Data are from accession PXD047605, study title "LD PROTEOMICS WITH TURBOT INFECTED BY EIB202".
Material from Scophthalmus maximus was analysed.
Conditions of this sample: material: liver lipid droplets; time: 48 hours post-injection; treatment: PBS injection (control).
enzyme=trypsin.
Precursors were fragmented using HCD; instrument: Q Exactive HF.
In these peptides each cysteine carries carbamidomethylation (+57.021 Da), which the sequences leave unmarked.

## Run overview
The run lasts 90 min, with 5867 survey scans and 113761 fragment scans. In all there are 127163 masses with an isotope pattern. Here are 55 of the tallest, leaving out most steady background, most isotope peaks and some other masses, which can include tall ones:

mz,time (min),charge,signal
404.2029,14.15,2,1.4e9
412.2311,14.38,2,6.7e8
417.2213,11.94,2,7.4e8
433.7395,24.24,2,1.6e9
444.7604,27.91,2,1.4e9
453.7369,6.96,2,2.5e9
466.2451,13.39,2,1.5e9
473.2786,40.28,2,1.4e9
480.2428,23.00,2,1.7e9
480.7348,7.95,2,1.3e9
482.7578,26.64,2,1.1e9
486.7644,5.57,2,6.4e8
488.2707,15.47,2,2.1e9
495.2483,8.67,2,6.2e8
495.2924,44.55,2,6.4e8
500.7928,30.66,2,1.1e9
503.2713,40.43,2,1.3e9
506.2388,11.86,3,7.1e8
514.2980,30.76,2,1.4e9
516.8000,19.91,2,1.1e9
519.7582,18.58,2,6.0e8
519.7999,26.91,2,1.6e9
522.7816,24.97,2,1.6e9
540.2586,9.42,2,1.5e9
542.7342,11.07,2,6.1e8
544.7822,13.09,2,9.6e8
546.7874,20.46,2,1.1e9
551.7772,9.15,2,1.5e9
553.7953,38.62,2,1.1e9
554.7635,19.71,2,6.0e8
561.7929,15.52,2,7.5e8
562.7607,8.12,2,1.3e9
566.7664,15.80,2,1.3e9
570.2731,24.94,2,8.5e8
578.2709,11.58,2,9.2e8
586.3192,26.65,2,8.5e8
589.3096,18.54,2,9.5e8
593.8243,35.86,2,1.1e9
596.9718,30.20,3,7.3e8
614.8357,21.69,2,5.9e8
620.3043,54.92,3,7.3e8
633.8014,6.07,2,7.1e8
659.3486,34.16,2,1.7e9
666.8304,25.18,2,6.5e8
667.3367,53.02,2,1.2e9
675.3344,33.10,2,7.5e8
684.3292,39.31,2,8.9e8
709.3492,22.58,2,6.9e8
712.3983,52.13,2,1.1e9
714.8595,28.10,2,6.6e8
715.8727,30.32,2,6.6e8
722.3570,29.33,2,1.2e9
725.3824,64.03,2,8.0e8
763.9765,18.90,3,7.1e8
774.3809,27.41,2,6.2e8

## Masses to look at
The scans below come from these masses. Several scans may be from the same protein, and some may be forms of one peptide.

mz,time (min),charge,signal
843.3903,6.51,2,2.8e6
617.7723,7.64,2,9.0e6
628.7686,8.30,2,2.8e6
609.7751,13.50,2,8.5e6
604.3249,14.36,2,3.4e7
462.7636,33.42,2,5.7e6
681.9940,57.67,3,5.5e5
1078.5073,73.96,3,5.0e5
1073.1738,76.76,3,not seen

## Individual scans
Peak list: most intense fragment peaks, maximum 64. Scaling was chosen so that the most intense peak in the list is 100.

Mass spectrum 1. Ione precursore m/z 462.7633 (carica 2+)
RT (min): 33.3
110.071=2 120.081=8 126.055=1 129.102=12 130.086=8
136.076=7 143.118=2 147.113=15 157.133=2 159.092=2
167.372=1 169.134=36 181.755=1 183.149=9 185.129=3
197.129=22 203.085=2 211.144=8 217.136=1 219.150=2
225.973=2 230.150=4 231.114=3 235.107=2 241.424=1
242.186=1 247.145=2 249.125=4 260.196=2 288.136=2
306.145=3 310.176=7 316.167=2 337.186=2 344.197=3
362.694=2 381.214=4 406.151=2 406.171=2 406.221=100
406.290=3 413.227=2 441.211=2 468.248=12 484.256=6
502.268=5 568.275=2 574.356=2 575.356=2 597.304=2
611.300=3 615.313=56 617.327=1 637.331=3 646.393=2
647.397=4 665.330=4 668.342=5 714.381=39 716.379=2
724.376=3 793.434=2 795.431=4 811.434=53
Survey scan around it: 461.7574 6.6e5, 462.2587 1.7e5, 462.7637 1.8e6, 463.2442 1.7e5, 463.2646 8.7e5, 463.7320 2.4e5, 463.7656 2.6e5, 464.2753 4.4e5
Assignments: 147.113: y1 +K | 310.176: y2 +Y | 381.214: y3 +A | 468.248: y4 +S | 615.313: y5 +F | 714.381: y6 +V | 811.434: y7 +P | 406.221: y7^2 | 211.144: b2 +IP | 129.102: y1-H2O | 130.086: y1-NH3 | 597.304: y5-H2O | 183.149: a2 | 169.134: internal-PV-CO | 197.129: internal-PV | 219.150: internal-VF-CO | 235.107: internal-FS | 247.145: internal-VF | 288.136: internal-FSA-H2O | 306.145: internal-FSA | 344.197: internal-PVF | 502.268: internal-PVFSA | 665.330: internal-PVFSAY | 120.081: imm F | 136.076: imm Y
Best hit: IPVFSAYK
Confidence in the match: 99%
Alternative assignments: nothing close
Protein: Endonuclease domain-containing 1 protein-like (LOC118284942, A0A8D3D2C8)

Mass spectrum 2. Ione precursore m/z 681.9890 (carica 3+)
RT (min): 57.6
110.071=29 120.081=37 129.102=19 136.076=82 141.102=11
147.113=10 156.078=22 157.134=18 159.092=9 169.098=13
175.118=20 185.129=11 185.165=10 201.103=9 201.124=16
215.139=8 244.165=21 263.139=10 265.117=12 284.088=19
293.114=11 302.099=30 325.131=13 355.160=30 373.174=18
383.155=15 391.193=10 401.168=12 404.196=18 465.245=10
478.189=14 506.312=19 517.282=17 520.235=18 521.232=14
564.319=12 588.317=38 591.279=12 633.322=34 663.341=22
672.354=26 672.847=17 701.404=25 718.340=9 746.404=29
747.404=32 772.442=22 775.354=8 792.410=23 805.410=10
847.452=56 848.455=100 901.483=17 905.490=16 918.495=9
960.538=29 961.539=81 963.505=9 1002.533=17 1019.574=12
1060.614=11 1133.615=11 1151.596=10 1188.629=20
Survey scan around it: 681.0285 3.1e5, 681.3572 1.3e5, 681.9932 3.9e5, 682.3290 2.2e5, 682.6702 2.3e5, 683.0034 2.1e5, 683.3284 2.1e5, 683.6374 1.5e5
Assignments: 147.113: y1 +K | 244.165: y2 +P | 404.196: y3 +C | 517.282: y4 +L | 588.317: y5 +A | 701.404: y6 +I | 772.442: y7 +A | 901.483: y8 +E | 1002.533: y9 +T | 293.114: b2 +YE | 478.189: b4 +NA | 591.279: b5 +I | 129.102: y1-H2O | 718.340: y12-H2O^2 | 265.117: a2 | 136.076: imm Y
Best hit: YENAIQCYTEAIALCPK
Confidence in the match: 99%
Alternative assignments: nothing close
Protein: Mitochondrial import receptor subunit TOM70 (SMAX5B_007839, A0A2U9C938)
Likely also present: EGDVLTLLESER [z=2] - 175.118: y1 | 302.099: b3 | 391.193: y3 | 401.168: b4 | 520.235: y4 | 633.322: y5 | 746.404: y6 | 847.452: y7 | 960.538: y8

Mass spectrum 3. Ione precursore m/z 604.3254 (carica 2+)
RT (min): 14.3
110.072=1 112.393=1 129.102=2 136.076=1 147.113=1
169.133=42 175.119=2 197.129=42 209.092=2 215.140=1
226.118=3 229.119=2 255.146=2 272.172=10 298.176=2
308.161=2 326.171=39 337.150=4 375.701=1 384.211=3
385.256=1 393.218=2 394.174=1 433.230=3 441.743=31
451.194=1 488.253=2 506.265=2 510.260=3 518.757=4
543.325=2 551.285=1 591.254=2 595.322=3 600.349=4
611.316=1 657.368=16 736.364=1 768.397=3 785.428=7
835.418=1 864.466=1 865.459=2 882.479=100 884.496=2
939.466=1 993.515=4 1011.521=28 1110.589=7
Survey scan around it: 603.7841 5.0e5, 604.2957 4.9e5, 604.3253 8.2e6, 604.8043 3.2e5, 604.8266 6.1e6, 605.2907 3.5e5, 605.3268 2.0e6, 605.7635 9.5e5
Assignments: 175.119: y1 +R | 272.172: y2 +P | 385.256: y3 +L | 543.325: y5 +TG | 600.349: y6 +G | 657.368: y7 +G | 785.428: y8 +Q | 393.218: y8^2 | 882.479: y9 +P | 441.743: y9^2 | 1011.521: y10 +E | 506.265: y10^2 | 1110.589: y11 +V | 197.129: b2 +PV | 326.171: b3 +E | 551.285: b5 +PQ | 255.146: y2-NH3 | 768.397: y8-NH3 | 384.211: y8-H2O^2 | 864.466: y9-H2O | 865.459: y9-NH3 | 433.230: y9-NH3^2 | 993.515: y10-H2O | 308.161: b3-H2O | 169.133: a2 | 298.176: a3 | 595.322: precursor-H2O^2 | 226.118: internal-PQ | 229.119: internal-VE
Best hit: PVEPQGGTGLPR
Confidence in the match: 99%
Alternative assignments: nothing close
Protein: Mitochondrial import receptor subunit TOM70 (SMAX5B_007839, A0A2U9C938)

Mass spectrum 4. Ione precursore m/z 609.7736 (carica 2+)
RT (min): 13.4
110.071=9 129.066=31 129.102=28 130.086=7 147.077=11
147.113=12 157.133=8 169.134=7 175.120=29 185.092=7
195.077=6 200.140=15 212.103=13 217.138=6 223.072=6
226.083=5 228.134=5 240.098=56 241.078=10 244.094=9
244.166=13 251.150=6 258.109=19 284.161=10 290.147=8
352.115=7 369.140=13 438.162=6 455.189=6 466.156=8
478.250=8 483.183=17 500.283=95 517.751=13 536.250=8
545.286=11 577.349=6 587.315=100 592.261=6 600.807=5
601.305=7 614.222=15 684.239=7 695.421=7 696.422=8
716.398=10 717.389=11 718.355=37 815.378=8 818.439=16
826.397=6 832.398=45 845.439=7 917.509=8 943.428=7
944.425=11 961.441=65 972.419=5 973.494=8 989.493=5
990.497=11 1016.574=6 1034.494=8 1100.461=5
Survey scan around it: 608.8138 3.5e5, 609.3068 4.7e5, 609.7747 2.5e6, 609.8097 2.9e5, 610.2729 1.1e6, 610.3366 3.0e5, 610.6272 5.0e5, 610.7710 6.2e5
Assignments: 175.120: y1 +R | 290.147: y2 +D | 500.283: y4 +PL | 587.315: y5 +S | 718.355: y6 +M | 832.398: y7 +N | 961.441: y8 +E | 258.109: b2 +EQ | 815.378: y7-NH3 | 943.428: y8-H2O | 536.250: y9-H2O^2 | 240.098: b2-H2O | 369.140: b3-H2O | 483.183: b4-H2O | 614.222: b5-H2O | 185.092: internal-SP | 226.083: internal-EN-H2O | 244.094: internal-EN
Best hit: EQENMSPLDR
Confidence in the match: 99%
Alternative assignments: nothing close
Protein: Mitochondrial import receptor subunit TOM70 (SMAX5B_007839, A0A2U9C938)
Likely also present: TTVVTGANTGIGK [z=2] - 147.113: y1 | 717.389: y8 | 818.439: y9 | 845.439: b9 | 917.509: y10 | 1016.574: y11

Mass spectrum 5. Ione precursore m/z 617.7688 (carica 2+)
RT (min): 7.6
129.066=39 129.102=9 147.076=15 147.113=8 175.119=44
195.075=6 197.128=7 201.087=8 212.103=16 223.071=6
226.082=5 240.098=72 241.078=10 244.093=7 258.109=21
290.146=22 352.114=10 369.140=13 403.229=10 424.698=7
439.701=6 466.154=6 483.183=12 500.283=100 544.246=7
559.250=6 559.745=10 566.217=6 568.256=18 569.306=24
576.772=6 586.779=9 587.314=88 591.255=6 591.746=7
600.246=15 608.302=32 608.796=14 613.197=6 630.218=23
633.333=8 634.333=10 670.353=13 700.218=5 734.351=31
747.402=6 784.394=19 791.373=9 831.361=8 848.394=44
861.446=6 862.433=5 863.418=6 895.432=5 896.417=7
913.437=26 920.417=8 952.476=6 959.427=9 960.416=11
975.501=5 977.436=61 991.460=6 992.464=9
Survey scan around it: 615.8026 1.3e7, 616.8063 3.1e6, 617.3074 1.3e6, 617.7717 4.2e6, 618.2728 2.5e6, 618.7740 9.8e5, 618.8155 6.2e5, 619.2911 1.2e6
Against scan 4, this peptide measures about 15.99 Da heavier. Shared peaks include that scan's b2, y1, y2, y4 and y5. Shifted by that mass: scan 4's y6 to 734.351, y7 to 848.394, y8 to 977.436.
Assignments: 175.119: y1 +R | 290.146: y2 +D | 403.229: y3 +L | 500.283: y4 +P | 587.314: y5 +S | 734.351: y6 +M(+15.99) | 848.394: y7 +N | 424.698: y7^2 | 977.436: y8 +E | 258.109: b2 +EQ | 569.306: y5-H2O | 670.353: y6-CH4SO | 784.394: y7-CH4SO | 831.361: y7-NH3 | 913.437: y8-CH4SO | 959.427: y8-H2O | 960.416: y8-NH3 | 544.246: y9-H2O^2 | 240.098: b2-H2O | 369.140: b3-H2O | 483.183: b4-H2O | 630.218: b5-H2O | 226.082: internal-EN-H2O | 244.093: internal-EN
Best hit: EQENM(+15.99)SPLDR
Confidence in the match: 90%
Alternative assignments: nothing close
Protein: Mitochondrial import receptor subunit TOM70 (SMAX5B_007839, A0A2U9C938)

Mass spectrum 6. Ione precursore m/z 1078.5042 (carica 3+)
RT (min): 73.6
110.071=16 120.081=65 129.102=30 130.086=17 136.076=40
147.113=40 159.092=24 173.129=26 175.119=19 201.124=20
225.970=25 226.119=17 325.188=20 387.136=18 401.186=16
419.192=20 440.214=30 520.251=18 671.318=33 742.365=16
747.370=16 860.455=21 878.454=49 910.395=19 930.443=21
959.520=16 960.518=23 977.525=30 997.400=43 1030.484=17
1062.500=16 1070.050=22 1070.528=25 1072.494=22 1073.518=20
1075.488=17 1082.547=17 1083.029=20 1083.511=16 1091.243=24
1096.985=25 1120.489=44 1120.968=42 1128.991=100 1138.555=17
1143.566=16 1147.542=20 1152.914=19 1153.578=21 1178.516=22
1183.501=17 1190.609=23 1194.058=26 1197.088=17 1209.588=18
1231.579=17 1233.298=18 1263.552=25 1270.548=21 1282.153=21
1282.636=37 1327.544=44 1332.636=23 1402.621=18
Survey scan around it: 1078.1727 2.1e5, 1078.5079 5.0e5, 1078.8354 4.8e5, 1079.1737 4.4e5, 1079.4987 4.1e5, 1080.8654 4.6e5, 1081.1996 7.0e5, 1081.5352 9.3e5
Assignments: 147.113: y1 +K | 520.251: y4 +NCV | 997.400: y8 | 1183.501: y9 +W | 1327.544: y11 +GS | 1128.991: y19^2 | 1178.516: y20^2 +V | 878.454: b8 | 977.525: b9 +V | 129.102: y1-H2O | 130.086: y1-NH3 | 1096.985: y19-CH4SO^2 | 1120.489: y19-NH3^2 | 419.192: b4-H2O | 747.370: b7-H2O | 860.455: b8-H2O | 959.520: b9-H2O | 960.518: b9-NH3 | 1072.494: precursor-H2O^3 | 325.188: internal-VPQ | 440.214: internal-PQVD | 120.081: imm F | 159.092: imm W
Best hit: STFTLTNIVPQVDTFNQGSWSNM(+15.99)ENCVK
Confidence in the match: 90%
Alternative assignments: nothing close
Protein: Endonuclease domain-containing 1 protein-like (LOC118284942, A0A8D3D2C8)

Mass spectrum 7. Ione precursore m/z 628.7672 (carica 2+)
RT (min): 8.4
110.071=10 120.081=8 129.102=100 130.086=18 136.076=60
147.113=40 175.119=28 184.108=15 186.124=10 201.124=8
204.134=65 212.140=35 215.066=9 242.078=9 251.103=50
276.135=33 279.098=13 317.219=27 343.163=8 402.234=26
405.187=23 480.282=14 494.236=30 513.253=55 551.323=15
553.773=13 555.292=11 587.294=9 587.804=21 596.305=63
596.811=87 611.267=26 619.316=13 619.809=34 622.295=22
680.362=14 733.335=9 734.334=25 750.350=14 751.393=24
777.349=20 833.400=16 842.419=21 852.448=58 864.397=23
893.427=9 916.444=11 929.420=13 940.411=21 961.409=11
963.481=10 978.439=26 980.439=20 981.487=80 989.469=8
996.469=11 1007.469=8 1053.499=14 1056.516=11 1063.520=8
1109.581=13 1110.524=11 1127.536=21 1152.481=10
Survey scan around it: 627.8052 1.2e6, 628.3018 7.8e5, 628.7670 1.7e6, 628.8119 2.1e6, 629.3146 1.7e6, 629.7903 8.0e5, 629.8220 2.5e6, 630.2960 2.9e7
Assignments: 175.119: y1 +R | 494.236: y4 +GFD | 622.295: y5 +Q | 750.350: y6 +Q | 864.397: y7 +N | 978.439: y8 +N | 279.098: b2 +DY | 961.409: y8-NH3 | 251.103: a2 | 120.081: imm F | 136.076: imm Y
Best hit: DYNNQQGFDR
Confidence in the match: 99%
Alternative assignments: nothing close
Protein: Endonuclease domain-containing 1 protein-like (LOC118284942, A0A8D3D2C8)

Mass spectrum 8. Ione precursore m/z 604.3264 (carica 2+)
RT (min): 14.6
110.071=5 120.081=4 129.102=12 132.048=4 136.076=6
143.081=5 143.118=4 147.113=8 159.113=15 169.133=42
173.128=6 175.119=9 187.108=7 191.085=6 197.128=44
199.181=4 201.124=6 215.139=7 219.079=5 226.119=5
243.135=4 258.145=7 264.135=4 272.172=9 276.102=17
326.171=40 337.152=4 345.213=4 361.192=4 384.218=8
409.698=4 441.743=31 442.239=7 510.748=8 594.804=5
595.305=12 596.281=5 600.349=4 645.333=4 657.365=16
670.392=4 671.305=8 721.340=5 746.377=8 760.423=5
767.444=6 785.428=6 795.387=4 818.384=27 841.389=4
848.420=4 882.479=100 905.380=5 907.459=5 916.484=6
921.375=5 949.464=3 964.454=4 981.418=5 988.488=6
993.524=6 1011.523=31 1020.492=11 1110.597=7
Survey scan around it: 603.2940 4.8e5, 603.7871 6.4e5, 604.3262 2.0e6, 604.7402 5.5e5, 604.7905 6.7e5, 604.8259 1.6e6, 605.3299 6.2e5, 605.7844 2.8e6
The same precursor as scan 3 and at about the same time. Recurring here: that scan's y2, y6, y7, y8, y9, y9^2, y10 and y11.
Assignments: 175.119: y1 +R | 272.172: y2 +P | 600.349: y6 | 657.365: y7 +G | 785.428: y8 +Q | 882.479: y9 +P | 441.743: y9^2 | 1011.523: y10 +E | 1110.597: y11 +V | 197.128: b2 +PV | 326.171: b3 +E | 169.133: a2 | 226.119: internal-PQ
Best hit: PVEPQGGTGLPR
Confidence in the match: 99%
Alternative assignments: nothing close
Protein: Mitochondrial import receptor subunit TOM70 (SMAX5B_007839, A0A2U9C938)

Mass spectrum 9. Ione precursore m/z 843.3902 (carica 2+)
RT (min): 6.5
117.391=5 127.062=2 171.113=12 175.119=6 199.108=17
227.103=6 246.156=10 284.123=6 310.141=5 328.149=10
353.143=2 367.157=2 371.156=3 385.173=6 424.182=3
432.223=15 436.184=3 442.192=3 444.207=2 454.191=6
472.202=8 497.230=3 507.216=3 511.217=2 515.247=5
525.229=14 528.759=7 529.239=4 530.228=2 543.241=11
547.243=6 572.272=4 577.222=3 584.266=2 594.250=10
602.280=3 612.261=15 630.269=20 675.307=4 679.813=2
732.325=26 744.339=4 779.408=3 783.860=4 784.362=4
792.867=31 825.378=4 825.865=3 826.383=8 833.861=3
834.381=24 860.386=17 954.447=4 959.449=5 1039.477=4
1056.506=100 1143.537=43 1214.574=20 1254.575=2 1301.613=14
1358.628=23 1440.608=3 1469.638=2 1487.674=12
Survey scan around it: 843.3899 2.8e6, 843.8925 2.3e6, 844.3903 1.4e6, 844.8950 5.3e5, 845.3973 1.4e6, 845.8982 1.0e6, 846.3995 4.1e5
Assignments: 175.119: y1 +R | 246.156: y2 +A | 432.223: y4 +GE | 547.243: y5 +D | 675.307: y6 +Q | 732.325: y7 +G | 860.386: y8 +Q | 959.449: y9 +V | 1056.506: y10 +P | 528.759: y10^2 | 1143.537: y11 +S | 572.272: y11^2 | 1214.574: y12 +A | 1301.613: y13 +S | 1358.628: y14 +G | 679.813: y14^2 | 1487.674: y15 +E | 744.339: y15^2 | 792.867: y16^2 +P | 199.108: b2 +TP | 328.149: b3 +E | 385.173: b4 +G | 472.202: b5 +S | 543.241: b6 +A | 630.269: b7 +S | 826.383: b9 +PV | 954.447: b10 +Q | 1254.575: b13 +GQD | 1440.608: b15 +GE | 529.239: y5-H2O | 530.228: y5-NH3 | 1039.477: y10-NH3 | 1469.638: y15-H2O | 783.860: y16-H2O^2 | 784.362: y16-NH3^2 | 310.141: b3-H2O | 367.157: b4-H2O | 454.191: b5-H2O | 525.229: b6-H2O | 612.261: b7-H2O | 171.113: a2 | 444.207: a5 | 515.247: a6 | 602.280: a7 | 834.381: precursor-H2O^2 | 227.103: internal-PE | 284.123: internal-PEG | 371.156: internal-PEGS | 442.192: internal-PEGSA
Best hit: TPEGSASPVQGQDGEAR
Confidence in the match: 99%
Alternative assignments: nothing close
Protein: Mitochondrial import receptor subunit TOM70 (SMAX5B_007839, A0A2U9C938)

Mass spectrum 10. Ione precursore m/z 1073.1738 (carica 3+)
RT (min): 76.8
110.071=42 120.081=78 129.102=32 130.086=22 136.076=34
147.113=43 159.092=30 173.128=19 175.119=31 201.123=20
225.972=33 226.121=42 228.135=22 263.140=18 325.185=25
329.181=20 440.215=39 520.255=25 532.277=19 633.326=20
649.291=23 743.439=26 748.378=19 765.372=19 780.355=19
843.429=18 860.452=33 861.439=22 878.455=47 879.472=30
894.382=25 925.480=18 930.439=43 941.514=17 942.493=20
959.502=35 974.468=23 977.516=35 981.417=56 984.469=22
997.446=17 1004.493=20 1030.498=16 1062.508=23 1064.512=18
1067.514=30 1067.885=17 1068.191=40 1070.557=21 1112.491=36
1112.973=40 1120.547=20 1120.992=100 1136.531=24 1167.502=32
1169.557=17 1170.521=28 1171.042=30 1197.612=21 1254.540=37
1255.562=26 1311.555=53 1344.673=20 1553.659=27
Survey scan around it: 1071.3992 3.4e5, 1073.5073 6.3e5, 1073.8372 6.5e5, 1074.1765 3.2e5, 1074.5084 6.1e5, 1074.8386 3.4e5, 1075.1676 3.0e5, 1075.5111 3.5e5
Against scan 6, the neutral mass is about 15.99 Da lighter. Shared peaks include scan 6's b8, b9, y1 and y4. Shifted by that mass, divided by the ion's charge: that scan's y8 to 981.417, y9 to 1167.502, y11 to 1311.555, y19^2 to 1120.992, y20^2 to 1170.521.
Assignments: 147.113: y1 +K | 520.255: y4 +NCV | 649.291: y5 +E | 894.382: y7 +NM | 981.417: y8 +S | 1167.502: y9 +W | 1254.540: y10 +S | 1311.555: y11 +G | 1553.659: y13 +NQ | 1120.992: y19^2 | 1170.521: y20^2 +V | 765.372: b7 | 878.455: b8 +I | 977.516: b9 +V | 129.102: y1-H2O | 130.086: y1-NH3 | 1112.491: y19-NH3^2 | 532.277: b5-H2O | 633.326: b6-H2O | 860.452: b8-H2O | 861.439: b8-NH3 | 959.502: b9-H2O | 1067.514: precursor-NH3^3 | 226.121: internal-PQ | 228.135: internal-NI | 325.185: internal-VPQ | 329.181: internal-LTN | 440.215: internal-PQVD | 120.081: imm F | 159.092: imm W
Best hit: STFTLTNIVPQVDTFNQGSWSNMENCVK
Confidence in the match: 90%
Alternative assignments: nothing close
Protein: Endonuclease domain-containing 1 protein-like (LOC118284942, A0A8D3D2C8)

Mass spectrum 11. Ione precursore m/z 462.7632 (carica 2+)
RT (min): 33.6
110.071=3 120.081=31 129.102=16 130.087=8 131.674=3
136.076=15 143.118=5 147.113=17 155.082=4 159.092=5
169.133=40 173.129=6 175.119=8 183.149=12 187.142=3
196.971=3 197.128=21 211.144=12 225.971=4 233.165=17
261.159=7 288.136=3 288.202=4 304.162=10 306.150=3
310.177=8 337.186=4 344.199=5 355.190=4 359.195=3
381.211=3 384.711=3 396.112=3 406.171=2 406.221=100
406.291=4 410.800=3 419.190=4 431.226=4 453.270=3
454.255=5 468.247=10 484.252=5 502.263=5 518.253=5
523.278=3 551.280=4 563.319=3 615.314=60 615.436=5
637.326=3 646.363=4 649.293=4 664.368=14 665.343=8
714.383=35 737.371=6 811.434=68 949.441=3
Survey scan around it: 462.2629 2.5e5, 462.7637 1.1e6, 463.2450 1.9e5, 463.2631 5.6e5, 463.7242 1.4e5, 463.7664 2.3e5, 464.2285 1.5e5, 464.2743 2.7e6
Same precursor as scan 1 and at about the same time. The peaks in common include that scan's y1, y2, y3, y4, y5, y6, y7 and y7^2.
Assignments: 147.113: y1 +K | 310.177: y2 +Y | 381.211: y3 +A | 468.247: y4 +S | 615.314: y5 +F | 714.383: y6 +V | 811.434: y7 +P | 406.221: y7^2 | 211.144: b2 +IP | 129.102: y1-H2O | 130.087: y1-NH3 | 183.149: a2 | 454.255: precursor-NH3^2 | 169.133: internal-PV-CO | 197.128: internal-PV | 344.199: internal-PVF | 431.226: internal-PVFS | 502.263: internal-PVFSA | 120.081: imm F | 136.076: imm Y
Best hit: IPVFSAYK
Confidence in the match: 99%
Alternative assignments: nothing close
Protein: Endonuclease domain-containing 1 protein-like (LOC118284942, A0A8D3D2C8)

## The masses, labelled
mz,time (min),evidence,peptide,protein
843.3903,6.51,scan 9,TPEGSASPVQGQDGEAR,Mitochondrial import receptor subunit TOM70 (A0A2U9C938)
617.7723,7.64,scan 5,EQENM(+15.99)SPLDR,Mitochondrial import receptor subunit TOM70 (A0A2U9C938)
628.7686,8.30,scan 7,DYNNQQGFDR,Endonuclease domain-containing 1 protein-like (A0A8D3D2C8)
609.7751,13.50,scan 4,EQENMSPLDR,Mitochondrial import receptor subunit TOM70 (A0A2U9C938)
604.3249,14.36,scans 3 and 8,PVEPQGGTGLPR,Mitochondrial import receptor subunit TOM70 (A0A2U9C938)
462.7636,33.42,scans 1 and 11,IPVFSAYK,Endonuclease domain-containing 1 protein-like (A0A8D3D2C8)
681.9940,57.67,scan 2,YENAIQCYTEAIALCPK,Mitochondrial import receptor subunit TOM70 (A0A2U9C938)
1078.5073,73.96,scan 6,STFTLTNIVPQVDTFNQGSWSNM(+15.99)ENCVK,Endonuclease domain-containing 1 protein-like (A0A8D3D2C8)
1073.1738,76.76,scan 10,STFTLTNIVPQVDTFNQGSWSNMENCVK,Endonuclease domain-containing 1 protein-like (A0A8D3D2C8)

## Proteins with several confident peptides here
- Scans 1, 6, 7, 10 and 11: 3 peptides of Endonuclease domain-containing 1 protein-like (LOC118284942, A0A8D3D2C8). These scans cover residues 81-88, 133-142 and 159-186 of its 1402 residues.
- Scans 2, 3, 4, 5, 8 and 9: 4 peptides of Mitochondrial import receptor subunit TOM70 (SMAX5B_007839, A0A2U9C938). These scans cover residues 6-17, 54-70, 74-83 and 100-116 of its 578 residues.